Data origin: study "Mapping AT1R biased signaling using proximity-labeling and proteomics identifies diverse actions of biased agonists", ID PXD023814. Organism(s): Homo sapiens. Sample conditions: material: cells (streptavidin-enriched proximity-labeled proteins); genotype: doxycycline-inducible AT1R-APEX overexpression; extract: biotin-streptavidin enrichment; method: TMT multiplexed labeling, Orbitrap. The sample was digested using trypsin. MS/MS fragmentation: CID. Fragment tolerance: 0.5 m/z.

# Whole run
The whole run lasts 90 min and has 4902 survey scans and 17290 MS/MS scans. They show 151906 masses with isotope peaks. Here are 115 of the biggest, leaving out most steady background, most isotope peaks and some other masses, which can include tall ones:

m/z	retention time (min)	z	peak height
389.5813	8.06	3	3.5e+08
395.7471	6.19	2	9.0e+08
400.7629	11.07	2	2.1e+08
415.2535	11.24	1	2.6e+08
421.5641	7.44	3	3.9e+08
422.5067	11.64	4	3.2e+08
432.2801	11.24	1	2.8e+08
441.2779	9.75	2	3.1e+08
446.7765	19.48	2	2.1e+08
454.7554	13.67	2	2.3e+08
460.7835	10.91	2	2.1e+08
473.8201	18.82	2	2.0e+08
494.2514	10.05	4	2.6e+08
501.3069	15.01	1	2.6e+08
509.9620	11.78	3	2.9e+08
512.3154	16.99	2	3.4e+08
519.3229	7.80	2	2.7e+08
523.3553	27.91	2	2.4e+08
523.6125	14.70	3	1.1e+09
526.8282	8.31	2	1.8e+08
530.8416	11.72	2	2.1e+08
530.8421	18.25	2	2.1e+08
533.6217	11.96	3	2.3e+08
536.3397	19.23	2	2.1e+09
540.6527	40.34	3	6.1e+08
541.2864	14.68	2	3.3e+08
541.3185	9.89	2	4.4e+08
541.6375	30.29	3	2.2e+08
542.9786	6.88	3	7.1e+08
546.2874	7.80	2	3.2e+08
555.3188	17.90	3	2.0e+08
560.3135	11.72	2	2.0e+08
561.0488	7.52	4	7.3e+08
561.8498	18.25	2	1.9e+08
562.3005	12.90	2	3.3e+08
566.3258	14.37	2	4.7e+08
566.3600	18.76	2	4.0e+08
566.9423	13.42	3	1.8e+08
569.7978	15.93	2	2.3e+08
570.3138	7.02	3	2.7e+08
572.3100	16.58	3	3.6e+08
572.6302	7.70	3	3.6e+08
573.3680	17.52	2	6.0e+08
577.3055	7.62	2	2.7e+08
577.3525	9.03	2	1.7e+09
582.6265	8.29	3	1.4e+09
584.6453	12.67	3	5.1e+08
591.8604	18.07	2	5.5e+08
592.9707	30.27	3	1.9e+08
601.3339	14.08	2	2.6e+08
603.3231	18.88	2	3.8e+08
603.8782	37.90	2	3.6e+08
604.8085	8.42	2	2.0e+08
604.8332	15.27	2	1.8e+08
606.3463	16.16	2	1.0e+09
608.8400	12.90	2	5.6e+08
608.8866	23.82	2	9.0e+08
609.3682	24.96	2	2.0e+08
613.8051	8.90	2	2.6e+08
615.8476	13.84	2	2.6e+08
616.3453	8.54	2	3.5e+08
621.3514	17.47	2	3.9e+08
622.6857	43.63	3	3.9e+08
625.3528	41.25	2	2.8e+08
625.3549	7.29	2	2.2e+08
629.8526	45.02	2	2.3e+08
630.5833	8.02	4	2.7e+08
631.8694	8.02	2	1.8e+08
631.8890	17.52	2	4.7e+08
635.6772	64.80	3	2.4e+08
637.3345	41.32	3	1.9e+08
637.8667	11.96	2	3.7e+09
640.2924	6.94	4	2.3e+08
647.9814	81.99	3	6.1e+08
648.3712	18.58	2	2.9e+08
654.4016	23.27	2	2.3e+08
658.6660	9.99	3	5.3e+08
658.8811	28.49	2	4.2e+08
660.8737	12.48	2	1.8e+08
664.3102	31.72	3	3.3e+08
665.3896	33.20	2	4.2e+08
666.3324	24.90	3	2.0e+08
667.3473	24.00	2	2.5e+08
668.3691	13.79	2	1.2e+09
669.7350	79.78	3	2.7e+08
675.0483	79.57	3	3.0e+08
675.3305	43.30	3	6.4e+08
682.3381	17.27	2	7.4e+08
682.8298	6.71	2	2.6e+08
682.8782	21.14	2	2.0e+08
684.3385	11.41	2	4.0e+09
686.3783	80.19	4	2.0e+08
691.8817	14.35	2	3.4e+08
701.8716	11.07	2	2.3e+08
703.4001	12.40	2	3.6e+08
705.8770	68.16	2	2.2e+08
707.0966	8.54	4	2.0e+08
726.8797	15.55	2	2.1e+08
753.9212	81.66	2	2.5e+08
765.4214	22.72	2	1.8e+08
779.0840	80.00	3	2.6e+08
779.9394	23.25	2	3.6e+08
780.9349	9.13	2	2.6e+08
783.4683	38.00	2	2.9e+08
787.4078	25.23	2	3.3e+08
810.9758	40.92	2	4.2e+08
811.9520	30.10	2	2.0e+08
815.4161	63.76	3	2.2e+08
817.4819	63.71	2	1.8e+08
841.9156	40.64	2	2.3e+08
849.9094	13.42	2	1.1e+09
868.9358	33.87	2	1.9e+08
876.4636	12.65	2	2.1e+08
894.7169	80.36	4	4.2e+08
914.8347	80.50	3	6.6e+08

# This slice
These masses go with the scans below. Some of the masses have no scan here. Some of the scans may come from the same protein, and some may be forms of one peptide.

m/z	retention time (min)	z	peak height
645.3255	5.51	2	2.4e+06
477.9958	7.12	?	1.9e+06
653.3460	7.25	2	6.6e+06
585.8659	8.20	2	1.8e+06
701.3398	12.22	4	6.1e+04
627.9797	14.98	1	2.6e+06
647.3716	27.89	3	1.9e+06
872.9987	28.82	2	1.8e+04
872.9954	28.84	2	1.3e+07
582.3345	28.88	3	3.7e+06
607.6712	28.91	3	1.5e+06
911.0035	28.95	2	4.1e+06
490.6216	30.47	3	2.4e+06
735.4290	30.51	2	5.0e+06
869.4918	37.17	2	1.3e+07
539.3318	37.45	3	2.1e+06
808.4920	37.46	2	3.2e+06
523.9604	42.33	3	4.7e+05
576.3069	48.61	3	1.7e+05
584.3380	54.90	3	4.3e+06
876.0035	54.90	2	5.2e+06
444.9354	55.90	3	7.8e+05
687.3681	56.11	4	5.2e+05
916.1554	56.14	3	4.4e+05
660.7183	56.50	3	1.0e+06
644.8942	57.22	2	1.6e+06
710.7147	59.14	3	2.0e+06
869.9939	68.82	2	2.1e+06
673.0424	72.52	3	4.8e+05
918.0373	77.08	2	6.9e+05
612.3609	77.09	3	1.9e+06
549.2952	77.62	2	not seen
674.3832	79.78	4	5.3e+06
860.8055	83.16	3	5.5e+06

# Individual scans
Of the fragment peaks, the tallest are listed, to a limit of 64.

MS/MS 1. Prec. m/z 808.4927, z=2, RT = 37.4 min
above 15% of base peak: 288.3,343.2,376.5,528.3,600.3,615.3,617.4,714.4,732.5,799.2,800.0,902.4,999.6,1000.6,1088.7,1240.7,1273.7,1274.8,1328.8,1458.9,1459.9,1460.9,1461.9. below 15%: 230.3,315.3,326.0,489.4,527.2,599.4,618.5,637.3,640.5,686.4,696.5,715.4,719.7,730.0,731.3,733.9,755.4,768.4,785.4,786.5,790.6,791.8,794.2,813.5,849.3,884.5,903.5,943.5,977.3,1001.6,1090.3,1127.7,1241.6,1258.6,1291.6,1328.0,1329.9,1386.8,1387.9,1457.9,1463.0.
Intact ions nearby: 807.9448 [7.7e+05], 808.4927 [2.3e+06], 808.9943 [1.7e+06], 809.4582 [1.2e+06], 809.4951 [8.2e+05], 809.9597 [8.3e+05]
Identified fragments: 489.4 (y2 +LK(tmt)) | 617.4 (y3 +Q) | 732.5 (y4 +D) | 1088.7 (y8) | 1273.7 (y10 +GQ) | 637.3 (y10^2+) | 343.2 (b1 +(tmt)-L) | 528.3 (b3 +GQ) | 615.3 (b4 +S) | 714.4 (b5 +V) | 813.5 (b6 +V) | 884.5 (b7 +A) | 999.6 (b8 +D) | 1127.7 (b9 +Q) | 1240.7 (b10 +L) | 599.4 (y3-H2O) | 786.5 (y5-NH3) | 696.5 (b5-H2O) | 315.3 (a1) | 618.5 (y3 13C) | 1000.6 (b8 13C) | 1241.6 (b10 13C) | 1274.8 (y10 13C)
Candidates: {"(tmt)-LGQSVVADQLK(tmt)": "99%"}

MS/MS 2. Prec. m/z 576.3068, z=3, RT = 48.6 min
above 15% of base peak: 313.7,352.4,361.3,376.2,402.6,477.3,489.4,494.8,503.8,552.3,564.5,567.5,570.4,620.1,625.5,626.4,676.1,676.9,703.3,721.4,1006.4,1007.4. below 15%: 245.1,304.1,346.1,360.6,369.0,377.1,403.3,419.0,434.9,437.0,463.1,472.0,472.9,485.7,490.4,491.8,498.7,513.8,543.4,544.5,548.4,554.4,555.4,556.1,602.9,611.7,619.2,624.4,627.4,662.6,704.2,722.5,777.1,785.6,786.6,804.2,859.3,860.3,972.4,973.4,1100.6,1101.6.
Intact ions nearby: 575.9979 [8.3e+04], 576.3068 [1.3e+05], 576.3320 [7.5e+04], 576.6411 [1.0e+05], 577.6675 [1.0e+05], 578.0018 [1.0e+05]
Identified fragments: 376.2 (y1 +K(tmt)) | 477.3 (y2 +T) | 624.4 (y3 +F) | 721.4 (y4 +P) | 361.3 (y4^2+) | 419.0 (y5^2+ +D) | 556.1 (b3 +(tmt)-NDP) | 703.3 (b4 +F) | 804.2 (b5 +T) | 402.6 (b5^2+) | 1006.4 (b7 +SD) | 552.3 (b8^2+ +P) | 676.1 (b10^2+ +FT) | 494.8 (b7-H2O^2+) | 503.8 (b7^2+ or y7-H2O^2+) | 570.4 (p-H2O^3+) | 377.1 (y1 13C) | 704.2 (b4 13C) | 722.5 (y4 13C) | 1007.4 (b7 13C)
Candidates: {"(tmt)-NDPFTSDPFTK(tmt)": "99%"}

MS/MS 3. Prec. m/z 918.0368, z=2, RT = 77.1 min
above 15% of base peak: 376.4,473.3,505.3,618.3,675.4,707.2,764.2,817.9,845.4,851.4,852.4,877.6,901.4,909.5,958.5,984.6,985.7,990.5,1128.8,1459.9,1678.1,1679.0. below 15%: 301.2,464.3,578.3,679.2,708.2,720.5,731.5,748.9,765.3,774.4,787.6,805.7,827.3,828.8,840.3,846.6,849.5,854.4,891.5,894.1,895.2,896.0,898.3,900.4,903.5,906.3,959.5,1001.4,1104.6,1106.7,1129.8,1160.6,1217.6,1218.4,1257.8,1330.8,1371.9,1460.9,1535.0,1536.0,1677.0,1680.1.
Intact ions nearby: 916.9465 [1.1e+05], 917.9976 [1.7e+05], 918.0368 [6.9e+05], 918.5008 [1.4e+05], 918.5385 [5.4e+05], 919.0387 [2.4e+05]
Identified fragments: 376.4 (y1 +K(tmt)) | 505.3 (y2 +E) | 618.3 (y3 +L) | 731.5 (y4 +L) | 845.4 (y5 +N) | 958.5 (y6 +I) | 1128.8 (y8 +GI) | 1257.8 (y9 +E) | 1371.9 (y10 +N) | 1535.0 (y11 +Y) | 301.2 (b1 +(tmt)-A) | 464.3 (b2 +Y) | 578.3 (b3 +N) | 707.2 (b4 +E) | 764.2 (b5 +G) | 877.6 (b6 +I) | 990.5 (b7 +I) | 1104.6 (b8 +N) | 1217.6 (b9 +L) | 1330.8 (b10 +L) | 1459.9 (b11 +E) | 679.2 (a4) | 909.5 (p-H2O^2+) | 708.2 (b4 13C) | 765.3 (b5 13C) | 846.6 (y5 13C) | 959.5 (y6 13C) | 1129.8 (y8 13C) | 1218.4 (b9 13C) | 1460.9 (b11 13C) | 1536.0 (y11 13C)
Candidates: {"(tmt)-AYNEGIINLLEK(tmt)": "99%"}

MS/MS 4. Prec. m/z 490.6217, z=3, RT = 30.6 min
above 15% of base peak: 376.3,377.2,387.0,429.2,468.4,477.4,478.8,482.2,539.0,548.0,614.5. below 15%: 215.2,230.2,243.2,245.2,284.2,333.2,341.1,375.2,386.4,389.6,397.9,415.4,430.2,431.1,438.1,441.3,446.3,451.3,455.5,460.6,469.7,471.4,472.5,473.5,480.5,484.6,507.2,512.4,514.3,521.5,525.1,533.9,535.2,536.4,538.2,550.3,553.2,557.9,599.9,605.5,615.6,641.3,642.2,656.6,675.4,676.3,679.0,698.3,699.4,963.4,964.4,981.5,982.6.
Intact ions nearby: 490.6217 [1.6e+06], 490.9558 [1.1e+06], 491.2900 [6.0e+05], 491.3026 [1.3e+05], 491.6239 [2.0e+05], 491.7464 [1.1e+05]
Identified fragments: 376.3 (y1 +K(tmt)) | 675.4 (y3 +WL) | 387.0 (y4^2+ +P) | 415.4 (y5^2+ +G) | 429.2 (b2 +(tmt)-AQ) | 641.3 (b4 +PD) | 698.3 (b5 +G) | 981.5 (b7 +PW) | 548.0 (b8^2+ +L) | 482.2 (b7-H2O^2+) | 539.0 (b8-H2O^2+) | 377.2 (y1 13C) | 430.2 (b2 13C) | 642.2 (b4 13C) | 699.4 (b5 13C) | 982.6 (b7 13C)
Candidates: {"(tmt)-AQPDGPWLK(tmt)": "99%"}

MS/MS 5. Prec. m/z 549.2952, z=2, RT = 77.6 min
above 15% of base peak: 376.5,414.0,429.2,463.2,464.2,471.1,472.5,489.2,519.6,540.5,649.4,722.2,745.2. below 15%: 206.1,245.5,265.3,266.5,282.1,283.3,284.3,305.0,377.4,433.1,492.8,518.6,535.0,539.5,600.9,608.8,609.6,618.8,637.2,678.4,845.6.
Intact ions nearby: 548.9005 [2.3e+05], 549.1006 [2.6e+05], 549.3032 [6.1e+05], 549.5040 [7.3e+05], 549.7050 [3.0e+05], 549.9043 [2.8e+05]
Identified fragments: no ion series assigned
Candidates: unknown

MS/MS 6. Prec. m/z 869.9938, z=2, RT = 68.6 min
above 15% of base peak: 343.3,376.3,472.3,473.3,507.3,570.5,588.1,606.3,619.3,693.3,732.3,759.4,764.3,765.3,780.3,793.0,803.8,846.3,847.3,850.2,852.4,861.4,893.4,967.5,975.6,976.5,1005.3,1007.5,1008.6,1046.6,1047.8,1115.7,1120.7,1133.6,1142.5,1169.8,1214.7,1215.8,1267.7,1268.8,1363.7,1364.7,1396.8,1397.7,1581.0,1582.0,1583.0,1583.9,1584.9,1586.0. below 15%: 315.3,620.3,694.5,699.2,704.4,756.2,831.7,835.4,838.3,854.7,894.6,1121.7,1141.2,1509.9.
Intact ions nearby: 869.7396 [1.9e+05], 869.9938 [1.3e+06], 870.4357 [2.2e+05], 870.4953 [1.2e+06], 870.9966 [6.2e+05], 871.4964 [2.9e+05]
Identified fragments: 376.3 (y1 +K(tmt)) | 507.3 (y2 +M) | 606.3 (y3 +V) | 693.3 (y4 +S) | 764.3 (y5 +A) | 893.4 (y6 +E) | 1007.5 (y7 +N) | 1120.7 (y8 +L) | 1267.7 (y9 +F) | 1396.8 (y10 +E) | 699.2 (y10^2+) | 343.3 (b1 +(tmt)-I) | 472.3 (b2 +E) | 619.3 (b3 +F) | 732.3 (b4 +L) | 846.3 (b5 +N) | 975.6 (b6 +E) | 1046.6 (b7 +A) | 1133.6 (b8 +S) | 1363.7 (b10 +VM) | 1115.7 (b8-H2O) | 1214.7 (b9-H2O) | 315.3 (a1) | 704.4 (a4) | 861.4 (p-H2O^2+) | 473.3 (b2 13C) | 620.3 (b3 13C) | 694.5 (y4 13C) | 765.3 (y5 13C) | 847.3 (b5 13C) | 894.6 (y6 13C) | 976.5 (b6 13C) | 1008.6 (y7 13C) | 1047.8 (b7 13C) | 1121.7 (y8 13C) | 1215.8 (b9-H2O 13C) | 1268.8 (y9 13C) | 1364.7 (b10 13C) | 1397.7 (y10 13C)
Candidates: {"(tmt)-IEFLNEASVMK(tmt)": "99%"}

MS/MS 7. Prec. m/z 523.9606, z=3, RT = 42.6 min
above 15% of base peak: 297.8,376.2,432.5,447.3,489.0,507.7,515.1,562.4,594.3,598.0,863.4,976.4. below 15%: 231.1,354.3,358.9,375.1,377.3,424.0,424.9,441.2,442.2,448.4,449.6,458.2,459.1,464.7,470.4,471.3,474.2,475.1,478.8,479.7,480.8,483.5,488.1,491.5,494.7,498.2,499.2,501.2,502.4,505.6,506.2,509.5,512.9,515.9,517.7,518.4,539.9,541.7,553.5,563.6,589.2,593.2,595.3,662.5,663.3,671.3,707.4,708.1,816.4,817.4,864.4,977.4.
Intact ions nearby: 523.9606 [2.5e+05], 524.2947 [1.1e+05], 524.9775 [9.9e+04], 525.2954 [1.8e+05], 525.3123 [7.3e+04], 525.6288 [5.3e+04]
Identified fragments: 376.2 (y1 +K(tmt)) | 447.3 (y2 +A) | 594.3 (y3 +F) | 297.8 (y3^2+) | 707.4 (y4 +L) | 354.3 (y4^2+) | 506.2 (b2 +(tmt)-FE) | 863.4 (b5 +NNE) | 432.5 (b5^2+) | 976.4 (b6 +L) | 489.0 (b6^2+) | 562.4 (b7^2+ +F) | 598.0 (b8^2+ +A) | 448.4 (y2 13C) | 595.3 (y3 13C) | 864.4 (b5 13C) | 977.4 (b6 13C)
Candidates: {"(tmt)-FENNELFAK(tmt)": "99%"}

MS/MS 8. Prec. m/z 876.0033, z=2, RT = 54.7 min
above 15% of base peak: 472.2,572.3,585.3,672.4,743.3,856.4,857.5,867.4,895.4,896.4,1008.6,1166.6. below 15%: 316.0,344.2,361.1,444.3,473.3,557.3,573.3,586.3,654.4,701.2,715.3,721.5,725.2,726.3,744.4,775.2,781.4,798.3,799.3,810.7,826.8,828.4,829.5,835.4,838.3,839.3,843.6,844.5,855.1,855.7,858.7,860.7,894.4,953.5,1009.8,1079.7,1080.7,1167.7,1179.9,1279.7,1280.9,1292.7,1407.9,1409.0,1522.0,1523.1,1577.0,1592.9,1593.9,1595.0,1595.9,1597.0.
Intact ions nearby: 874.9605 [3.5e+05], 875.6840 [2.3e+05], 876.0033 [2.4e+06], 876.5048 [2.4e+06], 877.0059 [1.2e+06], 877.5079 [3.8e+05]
Identified fragments: 572.3 (y5) | 895.4 (y8 +PPE) | 1008.6 (y9 +L) | 1079.7 (y10 +A) | 1166.6 (y11 +S) | 1279.7 (y12 +L) | 344.2 (b1 +(tmt)-N) | 472.2 (b2 +Q) | 585.3 (b3 +L) | 672.4 (b4 +S) | 743.3 (b5 +A) | 856.4 (b6 +L) | 953.5 (b7 +P) | 1292.7 (b10 +PEL) | 1577.0 (b13 +GNL) | 781.4 (y7-NH3) | 654.4 (b4-H2O) | 839.3 (b6-NH3) | 444.3 (a2) | 557.3 (a3) | 828.4 (a6) | 473.3 (b2 13C) | 573.3 (y5 13C) | 586.3 (b3 13C) | 744.4 (b5 13C) | 857.5 (b6 13C) | 896.4 (y8 13C) | 1009.8 (y9 13C) | 1080.7 (y10 13C) | 1167.7 (y11 13C) | 1280.9 (y12 13C)
Candidates: {"(tmt)-NQLSALPPELGNLR": "99%"}

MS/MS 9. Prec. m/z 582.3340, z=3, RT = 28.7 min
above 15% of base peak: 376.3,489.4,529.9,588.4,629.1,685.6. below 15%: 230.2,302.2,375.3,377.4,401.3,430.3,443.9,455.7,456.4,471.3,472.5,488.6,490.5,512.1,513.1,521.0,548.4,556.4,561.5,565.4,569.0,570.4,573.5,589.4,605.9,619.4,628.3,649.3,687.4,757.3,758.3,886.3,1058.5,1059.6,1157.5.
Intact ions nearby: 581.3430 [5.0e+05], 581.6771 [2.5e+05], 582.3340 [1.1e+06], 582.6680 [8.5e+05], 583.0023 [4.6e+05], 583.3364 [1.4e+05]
Identified fragments: 376.3 (y1 +K(tmt)) | 489.4 (y2 +L) | 588.4 (y3 +V) | 757.3 (b5) | 443.9 (b6^2+ +E) | 1058.5 (b8 +GD) | 529.9 (b8^2+) | 629.1 (b10^2+ +VV) | 685.6 (b11^2+ +L) | 521.0 (b8-H2O^2+) | 377.4 (y1 13C) | 490.5 (y2 13C) | 589.4 (y3 13C) | 758.3 (b5 13C) | 1059.6 (b8 13C)
Candidates: {"(tmt)-DGNIQEGDVVLK(tmt)": "99%"}

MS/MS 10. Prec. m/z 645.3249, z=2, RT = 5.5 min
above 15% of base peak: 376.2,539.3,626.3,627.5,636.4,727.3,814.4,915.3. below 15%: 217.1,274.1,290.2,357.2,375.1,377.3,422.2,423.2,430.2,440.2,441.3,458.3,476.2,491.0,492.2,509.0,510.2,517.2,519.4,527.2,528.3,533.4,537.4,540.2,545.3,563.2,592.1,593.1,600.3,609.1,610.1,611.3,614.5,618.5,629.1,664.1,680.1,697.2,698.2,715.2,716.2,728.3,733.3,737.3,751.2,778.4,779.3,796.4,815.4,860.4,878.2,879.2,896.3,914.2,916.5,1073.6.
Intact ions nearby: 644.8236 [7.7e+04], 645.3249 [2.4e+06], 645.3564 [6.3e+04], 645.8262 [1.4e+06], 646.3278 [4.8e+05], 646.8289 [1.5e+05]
Identified fragments: 376.2 (y1 +K(tmt)) | 539.3 (y2 +Y) | 626.3 (y3 +S) | 727.3 (y4 +T) | 814.4 (y5 +S) | 915.3 (y6 +T) | 458.3 (y6^2+) | 1073.6 (y8 +GT) | 537.4 (y8^2+) | 217.1 (b2 +SE) | 274.1 (b3 +G) | 375.1 (b4 +T) | 476.2 (b5 +T) | 563.2 (b6 +S) | 664.1 (b7 +T) | 751.2 (b8 +S) | 914.2 (b9 +Y) | 796.4 (y5-H2O) | 357.2 (b4-H2O) | 545.3 (b6-H2O) | 733.3 (b8-H2O) | 896.3 (b9-H2O) | 636.4 (p-H2O^2+) | 377.3 (y1 13C) | 540.2 (y2 13C) | 728.3 (y4 13C) | 815.4 (y5 13C) | 916.5 (y6 13C)
Candidates: {"SEGTTSTSYK(tmt)": "99%"}

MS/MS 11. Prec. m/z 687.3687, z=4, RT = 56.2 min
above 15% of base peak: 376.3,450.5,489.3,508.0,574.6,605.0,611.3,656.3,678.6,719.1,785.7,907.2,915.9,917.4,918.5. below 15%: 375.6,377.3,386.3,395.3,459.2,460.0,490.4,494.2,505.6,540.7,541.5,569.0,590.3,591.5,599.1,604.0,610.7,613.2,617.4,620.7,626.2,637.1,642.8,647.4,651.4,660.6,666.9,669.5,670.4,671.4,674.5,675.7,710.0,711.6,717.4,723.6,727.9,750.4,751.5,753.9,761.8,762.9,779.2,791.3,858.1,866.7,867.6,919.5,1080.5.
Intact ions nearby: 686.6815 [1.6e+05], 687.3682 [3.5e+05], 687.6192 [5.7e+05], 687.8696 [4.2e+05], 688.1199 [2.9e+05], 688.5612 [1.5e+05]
Identified fragments: 376.3 (y1 +K(tmt)) | 489.3 (y2 +L) | 590.3 (y3 +T) | 750.4 (y4 +C(cam)) | 761.8 (y11^2+) | 915.9 (y14^2+ +PPI) | 494.2 (b2 +(tmt)-YT) | 917.4 (b6) | 656.3 (b10^2+) | 858.1 (y13-H2O^2+) | 377.3 (y1 13C) | 490.4 (y2 13C) | 591.5 (y3 13C) | 751.5 (y4 13C) | 918.5 (b6 13C)
Candidates: {"(tmt)-YTPPTQPPISPPYQEAC(cam)TLK(tmt)": "99%"}

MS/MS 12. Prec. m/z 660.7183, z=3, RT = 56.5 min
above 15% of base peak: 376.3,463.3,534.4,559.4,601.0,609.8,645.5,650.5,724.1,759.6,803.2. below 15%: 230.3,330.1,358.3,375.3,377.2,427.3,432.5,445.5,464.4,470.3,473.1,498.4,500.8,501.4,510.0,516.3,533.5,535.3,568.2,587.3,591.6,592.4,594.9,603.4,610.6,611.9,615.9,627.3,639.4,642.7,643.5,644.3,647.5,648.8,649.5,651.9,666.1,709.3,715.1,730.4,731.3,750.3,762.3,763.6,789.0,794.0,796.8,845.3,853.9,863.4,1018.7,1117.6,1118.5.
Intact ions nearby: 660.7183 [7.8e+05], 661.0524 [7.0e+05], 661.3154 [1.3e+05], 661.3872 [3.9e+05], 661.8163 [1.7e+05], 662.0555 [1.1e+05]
Identified fragments: 376.3 (y1 +K(tmt)) | 463.3 (y2 +S) | 534.4 (y3 +A) | 762.3 (y5 +VE) | 863.4 (y6 +T) | 568.2 (b3 +(tmt)-QPL) | 731.3 (b4 +Y) | 1018.7 (b7 +SSI) | 510.0 (b7^2+) | 1117.6 (b8 +V) | 559.4 (b8^2+) | 609.8 (b9^2+ +T) | 724.1 (b11^2+ +VE) | 759.6 (b12^2+ +A) | 803.2 (b13^2+ +S) | 516.3 (y3-H2O) | 500.8 (b7-H2O^2+) | 601.0 (b9-H2O^2+) | 650.5 (b10-H2O^2+) | 794.0 (b13-H2O^2+) | 330.1 (a1) | 427.3 (a2) | 377.2 (y1 13C) | 464.4 (y2 13C) | 535.3 (y3 13C) | 1118.5 (b8 13C)
Candidates: {"(tmt)-QPLYSSIVTVEASK(tmt)": "99%"}

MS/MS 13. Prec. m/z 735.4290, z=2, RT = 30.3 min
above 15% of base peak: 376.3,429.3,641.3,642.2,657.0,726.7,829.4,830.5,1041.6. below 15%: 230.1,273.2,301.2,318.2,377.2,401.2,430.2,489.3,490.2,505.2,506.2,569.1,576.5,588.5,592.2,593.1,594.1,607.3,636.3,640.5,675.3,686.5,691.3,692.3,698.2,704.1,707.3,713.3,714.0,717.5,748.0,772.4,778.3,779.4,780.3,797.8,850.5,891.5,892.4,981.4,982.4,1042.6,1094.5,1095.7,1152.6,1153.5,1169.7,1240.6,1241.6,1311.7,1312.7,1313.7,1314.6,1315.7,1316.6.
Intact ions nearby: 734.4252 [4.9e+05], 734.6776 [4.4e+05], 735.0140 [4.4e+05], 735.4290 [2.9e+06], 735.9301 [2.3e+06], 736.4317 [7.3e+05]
Same neutral mass as scan 4, in a different charge state and at about the same time. Recurring here: that scan's b2, b4, b7, y1 and y3.
Identified fragments: 376.3 (y1 +K(tmt)) | 489.3 (y2 +L) | 675.3 (y3 +W) | 772.4 (y4 +P) | 829.4 (y5 +G) | 1041.6 (y7 +PD) | 1169.7 (y8 +Q) | 301.2 (b1 +(tmt)-A) | 429.3 (b2 +Q) | 641.3 (b4 +PD) | 981.4 (b7 +GPW) | 1094.5 (b8 +L) | 1152.6 (y8-NH3) | 778.3 (b6-NH3) | 273.2 (a1) | 401.2 (a2) | 377.2 (y1 13C) | 430.2 (b2 13C) | 490.2 (y2 13C) | 642.2 (b4 13C) | 779.4 (b6-NH3 13C) | 830.5 (y5 13C) | 982.4 (b7 13C) | 1042.6 (y7 13C) | 1095.7 (b8 13C) | 1153.5 (y8-NH3 13C)
Candidates: {"(tmt)-AQPDGPWLK(tmt)": "99%"}

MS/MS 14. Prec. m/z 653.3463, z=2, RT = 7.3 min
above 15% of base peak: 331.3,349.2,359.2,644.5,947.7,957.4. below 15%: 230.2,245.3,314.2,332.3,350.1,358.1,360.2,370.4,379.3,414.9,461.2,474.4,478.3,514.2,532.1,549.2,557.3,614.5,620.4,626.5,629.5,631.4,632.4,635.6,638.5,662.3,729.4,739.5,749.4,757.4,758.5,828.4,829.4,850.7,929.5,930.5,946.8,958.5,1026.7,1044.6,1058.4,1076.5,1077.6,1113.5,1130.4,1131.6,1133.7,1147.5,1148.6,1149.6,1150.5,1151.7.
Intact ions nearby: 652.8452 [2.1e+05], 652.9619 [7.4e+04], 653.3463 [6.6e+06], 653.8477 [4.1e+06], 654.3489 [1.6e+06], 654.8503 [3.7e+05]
Identified fragments: 349.2 (y3 +SSR) | 549.2 (y5 +AE) | 749.4 (y7 +SI) | 947.7 (y9 +PT) | 359.2 (b1 +(tmt)-E) | 557.3 (b3 +PT) | 757.4 (b5 +SI) | 828.4 (b6 +A) | 957.4 (b7 +E) | 1044.6 (b8 +S) | 1131.6 (b9 +S) | 626.5 (b4-H2O) | 739.5 (b5-H2O) | 1113.5 (b9-H2O) | 331.3 (a1) | 729.4 (a5) | 350.1 (y3 13C) | 360.2 (b1 13C) | 758.5 (b5 13C) | 829.4 (b6 13C) | 958.5 (b7 13C)
Candidates: {"(tmt)-EPTSIAESSR": "99%"}

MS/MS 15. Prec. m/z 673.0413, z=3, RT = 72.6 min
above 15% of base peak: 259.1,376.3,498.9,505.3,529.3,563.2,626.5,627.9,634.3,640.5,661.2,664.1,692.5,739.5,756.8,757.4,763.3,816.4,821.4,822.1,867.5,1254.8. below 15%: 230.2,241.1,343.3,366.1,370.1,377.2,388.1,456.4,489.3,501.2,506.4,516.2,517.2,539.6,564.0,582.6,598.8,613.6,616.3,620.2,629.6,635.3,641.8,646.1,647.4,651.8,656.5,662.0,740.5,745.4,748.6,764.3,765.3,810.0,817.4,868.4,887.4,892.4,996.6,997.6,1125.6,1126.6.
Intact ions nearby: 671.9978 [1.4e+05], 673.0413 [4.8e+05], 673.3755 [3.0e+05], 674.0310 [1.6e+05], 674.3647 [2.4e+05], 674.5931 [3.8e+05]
Identified fragments: 376.3 (y1 +K(tmt)) | 505.3 (y2 +E) | 634.3 (y3 +E) | 763.3 (y4 +E) | 892.4 (y5 +E) | 343.3 (b1 +(tmt)-I) | 456.4 (b2 +L) | 626.5 (b4 +GI) | 739.5 (b5 +L) | 867.5 (b6 +Q) | 996.6 (b7 +E) | 498.9 (b7^2+) | 1125.6 (b8 +E) | 563.2 (b8^2+) | 1254.8 (b9 +E) | 627.9 (b9^2+) | 692.5 (b10^2+ +E) | 757.4 (b11^2+ +E) | 821.4 (b12^2+ +E) | 616.3 (y3-H2O) | 745.4 (y4-H2O) | 377.2 (y1 13C) | 506.4 (y2 13C) | 635.3 (y3 13C) | 740.5 (b5 13C) | 764.3 (y4 13C) | 868.4 (b6 13C) | 997.6 (b7 13C) | 1126.6 (b8 13C)
Candidates: {"(tmt)-ILGILQEEEEEEK(tmt)": "99%"}

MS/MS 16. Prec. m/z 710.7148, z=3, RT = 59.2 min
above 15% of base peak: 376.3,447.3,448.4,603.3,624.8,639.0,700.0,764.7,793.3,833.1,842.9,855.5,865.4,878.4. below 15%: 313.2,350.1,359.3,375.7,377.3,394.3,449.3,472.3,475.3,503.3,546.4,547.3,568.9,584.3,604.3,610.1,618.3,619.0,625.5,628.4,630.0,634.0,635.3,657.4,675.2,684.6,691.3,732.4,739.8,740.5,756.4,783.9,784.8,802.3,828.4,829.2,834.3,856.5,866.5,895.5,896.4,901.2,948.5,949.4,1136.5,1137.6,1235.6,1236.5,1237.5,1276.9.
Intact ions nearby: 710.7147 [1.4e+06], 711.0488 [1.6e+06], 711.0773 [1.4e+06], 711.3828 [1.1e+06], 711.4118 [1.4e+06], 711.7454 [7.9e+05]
Identified fragments: 376.3 (y1 +K(tmt)) | 447.3 (y2 +A) | 546.4 (y3 +V) | 603.3 (y4 +G) | 732.4 (y5 +E) | 895.5 (y6 +Y) | 472.3 (b2 +(tmt)-EL) | 657.4 (b4 +GQ) | 948.5 (b7 +GSF) | 503.3 (b8^2+ +G) | 1136.5 (b9 +M) | 568.9 (b9^2+) | 1235.6 (b10 +V) | 618.3 (b10^2+) | 764.7 (b12^2+ +YE) | 793.3 (b13^2+ +G) | 842.9 (b14^2+ +V) | 700.0 (b11^2+ or y11-H2O^2+) | 878.4 (b15^2+ or y6-NH3) | 377.3 (y1 13C) | 448.4 (y2 13C) | 547.3 (y3 13C) | 896.4 (y6 13C)
Candidates: {"(tmt)-ELGQGSFGMVYEGVAK(tmt)": "99%"}

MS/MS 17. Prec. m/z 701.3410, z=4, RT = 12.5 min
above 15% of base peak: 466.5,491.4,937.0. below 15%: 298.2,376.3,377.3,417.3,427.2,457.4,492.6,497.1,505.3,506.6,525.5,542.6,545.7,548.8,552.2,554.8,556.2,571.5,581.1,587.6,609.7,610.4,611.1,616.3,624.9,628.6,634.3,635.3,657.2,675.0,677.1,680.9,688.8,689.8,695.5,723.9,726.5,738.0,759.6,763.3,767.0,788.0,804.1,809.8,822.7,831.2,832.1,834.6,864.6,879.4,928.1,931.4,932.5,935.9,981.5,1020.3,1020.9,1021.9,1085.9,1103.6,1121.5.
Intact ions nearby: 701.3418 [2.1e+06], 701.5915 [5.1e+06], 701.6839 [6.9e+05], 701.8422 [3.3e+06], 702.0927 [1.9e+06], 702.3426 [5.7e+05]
Identified fragments: 376.3 (y1 +K(tmt)) | 505.3 (y2 +E) | 634.3 (y3 +E) | 763.3 (y4 +E) | 931.4 (y6 +PA) | 466.5 (y6^2+) | 571.5 (y8^2+ +PL) | 937.0 (y15^2+) | 609.7 (b8^2+) | 616.3 (y3-H2O) | 822.7 (b13-H2O^2+ or b13-NH3^2+) | 377.3 (y1 13C) | 635.3 (y3 13C) | 932.5 (y6 13C)
Candidates: {"(tmt)-RSEAC(cam)PC(cam)QPDSGSPLPAEEEK(tmt)": "99%"}

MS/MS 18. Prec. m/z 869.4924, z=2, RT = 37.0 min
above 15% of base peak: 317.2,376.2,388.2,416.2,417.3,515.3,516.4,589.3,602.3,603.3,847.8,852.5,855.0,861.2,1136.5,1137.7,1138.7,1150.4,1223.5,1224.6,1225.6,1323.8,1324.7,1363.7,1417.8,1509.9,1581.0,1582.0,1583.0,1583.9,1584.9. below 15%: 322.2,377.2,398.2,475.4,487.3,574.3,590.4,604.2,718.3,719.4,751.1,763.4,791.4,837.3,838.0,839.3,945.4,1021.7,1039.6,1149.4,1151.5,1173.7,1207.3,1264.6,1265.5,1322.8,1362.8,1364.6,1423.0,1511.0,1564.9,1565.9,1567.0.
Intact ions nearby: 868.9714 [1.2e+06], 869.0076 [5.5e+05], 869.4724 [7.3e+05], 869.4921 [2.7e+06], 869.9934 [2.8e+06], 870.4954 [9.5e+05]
Identified fragments: no ion series assigned
Candidates: unknown

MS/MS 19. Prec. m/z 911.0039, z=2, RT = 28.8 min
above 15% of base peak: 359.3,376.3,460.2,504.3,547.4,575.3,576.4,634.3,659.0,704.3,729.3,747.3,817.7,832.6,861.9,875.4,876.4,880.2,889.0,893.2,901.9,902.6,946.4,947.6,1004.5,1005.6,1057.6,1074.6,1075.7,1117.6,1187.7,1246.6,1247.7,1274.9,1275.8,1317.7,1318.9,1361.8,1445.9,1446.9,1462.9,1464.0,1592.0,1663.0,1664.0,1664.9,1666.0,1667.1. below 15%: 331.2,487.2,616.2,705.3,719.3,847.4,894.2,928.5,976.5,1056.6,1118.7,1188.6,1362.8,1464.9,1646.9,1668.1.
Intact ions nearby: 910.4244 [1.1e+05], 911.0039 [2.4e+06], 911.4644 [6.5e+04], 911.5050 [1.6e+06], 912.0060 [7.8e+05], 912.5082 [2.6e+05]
Identified fragments: 376.3 (y1 +K(tmt)) | 504.3 (y2 +Q) | 575.3 (y3 +A) | 704.3 (y4 +E) | 817.7 (y5 +L) | 946.4 (y6 +E) | 1074.6 (y7 +Q) | 1187.7 (y8 +L) | 1274.9 (y9 +S) | 1361.8 (y10 +S) | 1462.9 (y11 +T) | 359.3 (b1 +(tmt)-E) | 460.2 (b2 +T) | 547.4 (b3 +S) | 634.3 (b4 +S) | 747.3 (b5 +L) | 875.4 (b6 +Q) | 1004.5 (b7 +E) | 1117.6 (b8 +L) | 1246.6 (b9 +E) | 1317.7 (b10 +A) | 1445.9 (b11 +Q) | 487.2 (y2-NH3) | 928.5 (y6-H2O) | 1056.6 (y7-H2O) | 1057.6 (y7-NH3) | 616.2 (b4-H2O) | 729.3 (b5-H2O) | 331.2 (a1) | 719.3 (a5) | 847.4 (a6) | 976.5 (a7) | 901.9 (p-H2O^2+) | 576.4 (y3 13C) | 705.3 (y4 13C) | 876.4 (b6 13C) | 947.6 (y6 13C) | 1005.6 (b7 13C) | 1075.7 (y7 13C) | 1118.7 (b8 13C) | 1188.6 (y8 13C) | 1247.7 (b9 13C) | 1275.8 (y9 13C) | 1318.9 (b10 13C) | 1362.8 (y10 13C) | 1446.9 (b11 13C) | 1464.0 (y11 13C)
Candidates: {"(tmt)-ETSSLQELEAQK(tmt)": "99%"}

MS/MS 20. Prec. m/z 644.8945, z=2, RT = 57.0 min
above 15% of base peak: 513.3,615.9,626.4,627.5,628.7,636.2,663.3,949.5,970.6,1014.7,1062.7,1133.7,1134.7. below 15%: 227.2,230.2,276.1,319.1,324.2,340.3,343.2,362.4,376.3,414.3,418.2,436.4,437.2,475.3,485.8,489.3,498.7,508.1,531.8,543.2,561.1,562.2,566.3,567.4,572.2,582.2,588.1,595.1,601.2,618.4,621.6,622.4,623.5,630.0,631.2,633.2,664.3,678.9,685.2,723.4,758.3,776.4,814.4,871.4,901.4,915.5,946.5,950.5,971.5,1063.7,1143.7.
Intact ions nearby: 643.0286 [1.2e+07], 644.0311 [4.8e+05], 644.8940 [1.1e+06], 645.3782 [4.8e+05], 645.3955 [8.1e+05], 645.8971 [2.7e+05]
Identified fragments: 227.2 (y2 +AH) | 340.3 (y3 +L) | 566.3 (y5 +PE) | 663.3 (y6 +P) | 776.4 (y7 +L) | 946.5 (y9 +AV) | 343.2 (b1 +(tmt)-L) | 414.3 (b2 +A) | 513.3 (b3 +V) | 626.4 (b4 +L) | 723.4 (b5 +P) | 949.5 (b7 +PE) | 1062.7 (b8 +L) | 1133.7 (b9 +A) | 758.3 (y7-H2O) | 636.2 (p-H2O^2+) | 627.5 (b4 13C) | 664.3 (y6 13C) | 950.5 (b7 13C) | 1063.7 (b8 13C) | 1134.7 (b9 13C)
Candidates: {"(tmt)-LAVLPPELAH": "99%"}

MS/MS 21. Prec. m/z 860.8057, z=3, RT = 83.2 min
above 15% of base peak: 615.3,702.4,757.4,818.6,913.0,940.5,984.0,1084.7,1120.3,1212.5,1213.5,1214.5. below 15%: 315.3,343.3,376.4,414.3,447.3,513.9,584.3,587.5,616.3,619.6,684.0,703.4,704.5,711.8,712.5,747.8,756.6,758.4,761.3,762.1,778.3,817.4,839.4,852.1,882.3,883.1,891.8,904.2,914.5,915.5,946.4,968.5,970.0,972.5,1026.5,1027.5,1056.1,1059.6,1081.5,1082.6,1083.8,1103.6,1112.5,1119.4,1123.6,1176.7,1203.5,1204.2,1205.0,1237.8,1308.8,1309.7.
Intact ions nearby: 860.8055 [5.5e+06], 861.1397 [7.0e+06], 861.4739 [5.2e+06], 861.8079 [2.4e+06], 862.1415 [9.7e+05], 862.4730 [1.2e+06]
Identified fragments: 376.4 (y1 +K(tmt)) | 447.3 (y2 +A) | 615.3 (y4 +PA) | 702.4 (y5 +S) | 817.4 (y6 +D) | 968.5 (y7 +E(na)) | 1081.5 (y8 +L) | 1237.8 (y10 +GV) | 913.0 (y16^2+) | 970.0 (y17^2+ +D) | 1119.4 (y21^2+) | 343.3 (b1 +(tmt)-L) | 414.3 (b2 +A) | 757.4 (b6) | 1026.5 (b9 +VGI) | 940.5 (b17^2+) | 984.0 (b18^2+ +S) | 1103.6 (b21^2+ +PAA) | 839.4 (b7-NH3) | 315.3 (a1) | 616.3 (y4 13C) | 703.4 (y5 13C) | 758.4 (b6 13C) | 1027.5 (b9 13C) | 1082.6 (y8 13C)
Candidates: {"(tmt)-LAGGNDVGIFVAGVLEDSPAAK(tmt), carrying a sodium ion in place of a proton (+21.982 Da) at an undetermined site": "90%"}

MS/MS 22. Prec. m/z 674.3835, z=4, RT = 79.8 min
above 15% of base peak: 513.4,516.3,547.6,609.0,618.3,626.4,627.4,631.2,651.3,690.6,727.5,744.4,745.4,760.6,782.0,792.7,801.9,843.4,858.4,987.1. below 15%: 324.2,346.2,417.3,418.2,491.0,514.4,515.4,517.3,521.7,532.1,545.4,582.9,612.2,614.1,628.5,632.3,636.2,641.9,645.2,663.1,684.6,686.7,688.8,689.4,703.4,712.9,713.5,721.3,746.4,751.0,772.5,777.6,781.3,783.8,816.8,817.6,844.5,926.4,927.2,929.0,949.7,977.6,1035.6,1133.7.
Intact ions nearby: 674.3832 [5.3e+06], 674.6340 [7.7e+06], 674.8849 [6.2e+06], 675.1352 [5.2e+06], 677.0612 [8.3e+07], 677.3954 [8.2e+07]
Against scan 20, the neutral mass is about 1405.73 Da heavier. The peaks in common include scan 20's b3, b4, b7 and b9.
Identified fragments: 346.2 (y3 +GNR) | 417.3 (y4 +A) | 516.3 (y5 +V) | 631.2 (y6 +D) | 744.4 (y7 +L) | 843.4 (y8 +V) | 491.0 (y9^2+ +H) | 547.6 (y10^2+ +L) | 712.9 (y13^2+ +TTE) | 781.3 (y14^2+ +H) | 582.9 (y16^3+ +LA) | 690.6 (y19^3+ +PPE) | 513.4 (b3 +(tmt)-LAV) | 626.4 (b4 +L) | 949.7 (b7 +PPE) | 1133.7 (b9 +LA) | 636.2 (b10^2+ +H) | 801.9 (b13^2+ +TTE) | 858.4 (b14^2+ +L) | 926.4 (b15^2+ +H) | 618.3 (b15^3+) | 651.3 (b16^3+ +V) | 612.2 (y11^2+ or b15-H2O^3+) | 418.2 (y4 13C) | 514.4 (b3 13C) | 517.3 (y5 13C) | 627.4 (b4 13C) | 632.3 (y6 13C) | 745.4 (y7 13C) | 844.5 (y8 13C)
Candidates: {"(tmt)-LAVLPPELAHTTELHVLDVAGNR": "99%"}

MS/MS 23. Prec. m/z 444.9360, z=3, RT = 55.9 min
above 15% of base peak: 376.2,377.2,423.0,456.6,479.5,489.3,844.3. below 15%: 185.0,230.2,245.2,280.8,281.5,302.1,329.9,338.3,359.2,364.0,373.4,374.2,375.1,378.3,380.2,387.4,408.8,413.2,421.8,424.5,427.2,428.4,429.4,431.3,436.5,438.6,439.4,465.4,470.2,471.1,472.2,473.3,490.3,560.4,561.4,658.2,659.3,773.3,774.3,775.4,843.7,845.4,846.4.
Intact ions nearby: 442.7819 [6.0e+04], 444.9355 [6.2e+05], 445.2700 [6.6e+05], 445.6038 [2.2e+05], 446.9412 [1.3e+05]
Identified fragments: 376.2 (y1 +K(tmt)) | 489.3 (y2 +L) | 245.2 (y2^2+) | 560.4 (y3 +A) | 280.8 (y3^2+) | 338.3 (y4^2+ +D) | 431.3 (y5^2+ +W) | 472.2 (b2 +(tmt)-EI) | 658.2 (b3 +W) | 773.3 (b4 +D) | 387.4 (b4^2+) | 844.3 (b5 +A) | 423.0 (b5^2+) | 479.5 (b6^2+ +L) | 470.2 (b6-H2O^2+) | 377.2 (y1 13C) | 473.3 (b2 13C) | 490.3 (y2 13C) | 561.4 (y3 13C) | 659.3 (b3 13C) | 774.3 (b4 13C) | 845.4 (b5 13C)
Candidates: {"(tmt)-EIWDALK(tmt)": "99%"}

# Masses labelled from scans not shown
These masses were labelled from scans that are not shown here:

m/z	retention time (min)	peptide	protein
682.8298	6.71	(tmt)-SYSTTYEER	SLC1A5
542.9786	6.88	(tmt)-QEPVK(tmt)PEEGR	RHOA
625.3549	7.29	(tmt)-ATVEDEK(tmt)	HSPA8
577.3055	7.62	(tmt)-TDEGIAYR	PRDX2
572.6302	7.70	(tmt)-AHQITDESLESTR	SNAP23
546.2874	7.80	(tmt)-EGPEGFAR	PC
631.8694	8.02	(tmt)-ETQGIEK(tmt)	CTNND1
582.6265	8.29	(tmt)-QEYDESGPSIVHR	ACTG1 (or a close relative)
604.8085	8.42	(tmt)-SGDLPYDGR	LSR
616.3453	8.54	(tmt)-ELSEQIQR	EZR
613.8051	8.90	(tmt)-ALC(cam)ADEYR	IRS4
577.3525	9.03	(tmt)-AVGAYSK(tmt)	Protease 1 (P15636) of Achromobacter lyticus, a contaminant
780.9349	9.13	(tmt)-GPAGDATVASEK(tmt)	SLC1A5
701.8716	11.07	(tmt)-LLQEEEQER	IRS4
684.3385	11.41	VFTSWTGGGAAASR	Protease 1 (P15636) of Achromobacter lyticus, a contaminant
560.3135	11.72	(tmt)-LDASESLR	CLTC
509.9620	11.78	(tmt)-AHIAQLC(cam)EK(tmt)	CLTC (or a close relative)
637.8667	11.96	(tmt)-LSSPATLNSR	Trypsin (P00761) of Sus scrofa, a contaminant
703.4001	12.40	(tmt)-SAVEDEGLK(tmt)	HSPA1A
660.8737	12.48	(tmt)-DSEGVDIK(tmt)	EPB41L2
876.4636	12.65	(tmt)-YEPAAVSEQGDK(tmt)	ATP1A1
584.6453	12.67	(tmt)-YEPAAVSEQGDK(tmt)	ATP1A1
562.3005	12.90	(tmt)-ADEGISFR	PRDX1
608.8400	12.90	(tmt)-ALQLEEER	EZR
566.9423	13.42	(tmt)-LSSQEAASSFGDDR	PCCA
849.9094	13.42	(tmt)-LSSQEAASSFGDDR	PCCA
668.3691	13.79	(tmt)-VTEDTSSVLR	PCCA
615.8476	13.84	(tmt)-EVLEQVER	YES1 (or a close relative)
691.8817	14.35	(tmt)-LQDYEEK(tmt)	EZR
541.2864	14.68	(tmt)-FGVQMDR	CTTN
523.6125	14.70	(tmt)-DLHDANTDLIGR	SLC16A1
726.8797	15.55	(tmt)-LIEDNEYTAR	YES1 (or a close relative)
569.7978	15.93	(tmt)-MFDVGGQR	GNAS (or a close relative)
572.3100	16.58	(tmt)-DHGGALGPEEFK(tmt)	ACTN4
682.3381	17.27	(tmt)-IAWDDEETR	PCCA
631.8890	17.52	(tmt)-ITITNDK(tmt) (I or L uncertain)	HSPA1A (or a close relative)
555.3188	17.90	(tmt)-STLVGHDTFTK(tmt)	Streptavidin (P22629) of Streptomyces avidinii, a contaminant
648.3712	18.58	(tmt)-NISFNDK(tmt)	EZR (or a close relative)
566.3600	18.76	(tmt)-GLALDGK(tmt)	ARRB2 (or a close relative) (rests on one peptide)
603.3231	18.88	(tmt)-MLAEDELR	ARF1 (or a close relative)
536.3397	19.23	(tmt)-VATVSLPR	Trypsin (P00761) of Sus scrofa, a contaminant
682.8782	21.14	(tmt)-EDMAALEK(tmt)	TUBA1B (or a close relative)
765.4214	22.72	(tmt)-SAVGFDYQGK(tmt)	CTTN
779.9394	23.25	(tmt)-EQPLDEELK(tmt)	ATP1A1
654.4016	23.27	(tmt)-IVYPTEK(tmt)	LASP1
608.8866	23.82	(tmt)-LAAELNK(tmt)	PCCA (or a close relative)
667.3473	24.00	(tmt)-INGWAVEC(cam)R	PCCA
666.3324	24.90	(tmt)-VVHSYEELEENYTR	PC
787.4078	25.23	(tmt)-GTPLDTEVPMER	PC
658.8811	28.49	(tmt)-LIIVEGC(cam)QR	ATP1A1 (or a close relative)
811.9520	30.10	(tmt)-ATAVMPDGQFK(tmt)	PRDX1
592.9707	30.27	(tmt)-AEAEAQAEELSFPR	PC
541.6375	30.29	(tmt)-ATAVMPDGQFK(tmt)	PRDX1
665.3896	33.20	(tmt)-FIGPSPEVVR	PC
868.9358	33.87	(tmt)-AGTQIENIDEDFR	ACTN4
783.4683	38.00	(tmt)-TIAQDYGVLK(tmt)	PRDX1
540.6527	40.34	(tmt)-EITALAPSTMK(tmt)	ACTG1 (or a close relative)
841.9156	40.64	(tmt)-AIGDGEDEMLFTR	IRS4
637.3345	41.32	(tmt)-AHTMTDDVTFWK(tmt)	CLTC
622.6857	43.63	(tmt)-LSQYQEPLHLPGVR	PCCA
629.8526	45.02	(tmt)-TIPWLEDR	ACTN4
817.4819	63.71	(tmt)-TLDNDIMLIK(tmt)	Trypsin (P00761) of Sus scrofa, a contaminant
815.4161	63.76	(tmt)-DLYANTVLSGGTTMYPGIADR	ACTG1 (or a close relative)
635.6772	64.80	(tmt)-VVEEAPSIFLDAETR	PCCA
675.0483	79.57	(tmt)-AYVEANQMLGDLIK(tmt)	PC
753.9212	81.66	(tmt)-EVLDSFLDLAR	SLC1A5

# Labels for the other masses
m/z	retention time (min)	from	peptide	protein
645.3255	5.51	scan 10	SEGTTSTSYK(tmt)	ZDHHC5
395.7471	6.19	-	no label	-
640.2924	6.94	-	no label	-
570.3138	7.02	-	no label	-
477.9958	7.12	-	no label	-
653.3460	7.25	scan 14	(tmt)-EPTSIAESSR	ZDHHC5
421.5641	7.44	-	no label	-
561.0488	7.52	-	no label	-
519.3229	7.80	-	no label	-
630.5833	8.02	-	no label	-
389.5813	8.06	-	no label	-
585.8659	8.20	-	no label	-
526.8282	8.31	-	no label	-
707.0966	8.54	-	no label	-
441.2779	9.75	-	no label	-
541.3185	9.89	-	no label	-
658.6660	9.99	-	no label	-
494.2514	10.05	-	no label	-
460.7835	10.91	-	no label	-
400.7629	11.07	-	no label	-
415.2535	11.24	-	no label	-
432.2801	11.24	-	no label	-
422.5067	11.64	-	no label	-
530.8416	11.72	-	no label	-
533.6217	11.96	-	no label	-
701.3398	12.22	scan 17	(tmt)-RSEAC(cam)PC(cam)QPDSGSPLPAEEEK(tmt)	SCRIB
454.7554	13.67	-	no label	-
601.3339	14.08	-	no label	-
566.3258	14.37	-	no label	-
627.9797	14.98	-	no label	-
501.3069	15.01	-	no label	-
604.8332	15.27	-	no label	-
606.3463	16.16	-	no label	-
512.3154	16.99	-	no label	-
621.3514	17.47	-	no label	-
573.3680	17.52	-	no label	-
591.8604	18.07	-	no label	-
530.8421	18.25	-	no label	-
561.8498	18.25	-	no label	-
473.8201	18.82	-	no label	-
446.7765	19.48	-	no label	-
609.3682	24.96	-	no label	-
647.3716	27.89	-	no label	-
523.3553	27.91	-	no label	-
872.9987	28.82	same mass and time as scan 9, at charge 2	(tmt)-DGNIQEGDVVLK(tmt)	TJP1
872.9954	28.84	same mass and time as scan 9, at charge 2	(tmt)-DGNIQEGDVVLK(tmt)	TJP1
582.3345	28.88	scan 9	(tmt)-DGNIQEGDVVLK(tmt)	TJP1
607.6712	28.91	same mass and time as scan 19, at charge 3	(tmt)-ETSSLQELEAQK(tmt)	EPS15L1
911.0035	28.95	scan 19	(tmt)-ETSSLQELEAQK(tmt)	EPS15L1
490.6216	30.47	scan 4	(tmt)-AQPDGPWLK(tmt)	CNNM4
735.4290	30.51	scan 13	(tmt)-AQPDGPWLK(tmt)	CNNM4
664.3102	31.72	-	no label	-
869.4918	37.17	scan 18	no label	-
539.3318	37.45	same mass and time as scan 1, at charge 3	(tmt)-LGQSVVADQLK(tmt)	ADCY9
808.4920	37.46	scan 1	(tmt)-LGQSVVADQLK(tmt)	ADCY9
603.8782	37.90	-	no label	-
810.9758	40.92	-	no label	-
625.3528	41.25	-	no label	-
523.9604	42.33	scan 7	(tmt)-FENNELFAK(tmt)	DIAPH1
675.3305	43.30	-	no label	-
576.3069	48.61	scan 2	(tmt)-NDPFTSDPFTK(tmt)	EPS15L1
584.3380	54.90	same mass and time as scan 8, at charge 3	(tmt)-NQLSALPPELGNLR	SCRIB
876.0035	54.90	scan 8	(tmt)-NQLSALPPELGNLR	SCRIB
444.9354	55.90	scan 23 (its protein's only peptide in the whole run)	(tmt)-EIWDALK(tmt)	UBTD1 (or a close relative) (rests on one peptide)
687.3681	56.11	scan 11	(tmt)-YTPPTQPPISPPYQEAC(cam)TLK(tmt)	FTSJ1
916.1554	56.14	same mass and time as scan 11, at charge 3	(tmt)-YTPPTQPPISPPYQEAC(cam)TLK(tmt)	FTSJ1
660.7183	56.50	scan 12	(tmt)-QPLYSSIVTVEASK(tmt)	PCDH7
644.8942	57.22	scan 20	(tmt)-LAVLPPELAH	SCRIB
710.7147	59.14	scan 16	(tmt)-ELGQGSFGMVYEGVAK(tmt)	IGF1R
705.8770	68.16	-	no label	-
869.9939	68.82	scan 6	(tmt)-IEFLNEASVMK(tmt)	IGF1R (or a close relative)
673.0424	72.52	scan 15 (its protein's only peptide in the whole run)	(tmt)-ILGILQEEEEEEK(tmt)	CCDC43 (rests on one peptide)
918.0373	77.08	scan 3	(tmt)-AYNEGIINLLEK(tmt)	PICALM
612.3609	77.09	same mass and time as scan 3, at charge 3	(tmt)-AYNEGIINLLEK(tmt)	PICALM
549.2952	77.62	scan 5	no label	-
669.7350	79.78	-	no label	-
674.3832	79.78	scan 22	(tmt)-LAVLPPELAHTTELHVLDVAGNR	SCRIB
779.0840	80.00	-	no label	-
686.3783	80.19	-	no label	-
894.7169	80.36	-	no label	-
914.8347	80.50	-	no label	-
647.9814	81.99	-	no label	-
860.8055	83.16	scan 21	(tmt)-LAGGNDVGIFVAGVLEDSPAAK(tmt) with a sodium ion in place of a proton (+21.982 Da); the site is not settled	TJP1

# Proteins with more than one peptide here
- Scans 2 and 19: 2 peptides of Epidermal growth factor receptor substrate 15-like 1 (EPS15L1, Q9UBC2). These scans cover residues 431-442 and 684-694 of its 864 residues.
- Scans 6 and 16: 2 peptides of Insulin-like growth factor 1 receptor (IGF1R, P08069). These scans cover residues 1004-1019 and 1045-1055 of its 1367 residues. 1 of the peptides could also come from a close relative.
- Scans 8, 17, 20 and 22: 4 peptides of Protein scribble homolog (SCRIB, Q14160). These scans cover residues 207-220, 347-369 and 492-512 of its 1655 residues.
- Scans 9 and 21: 2 peptides of Tight junction protein 1 (TJP1, Q07157). These scans cover residues 220-231 and 437-458 of its 1748 residues.
- Scans 10 and 14: 2 peptides of Palmitoyltransferase ZDHHC5 (ZDHHC5, Q9C0B5). These scans cover residues 383-392 and 448-457 of its 715 residues.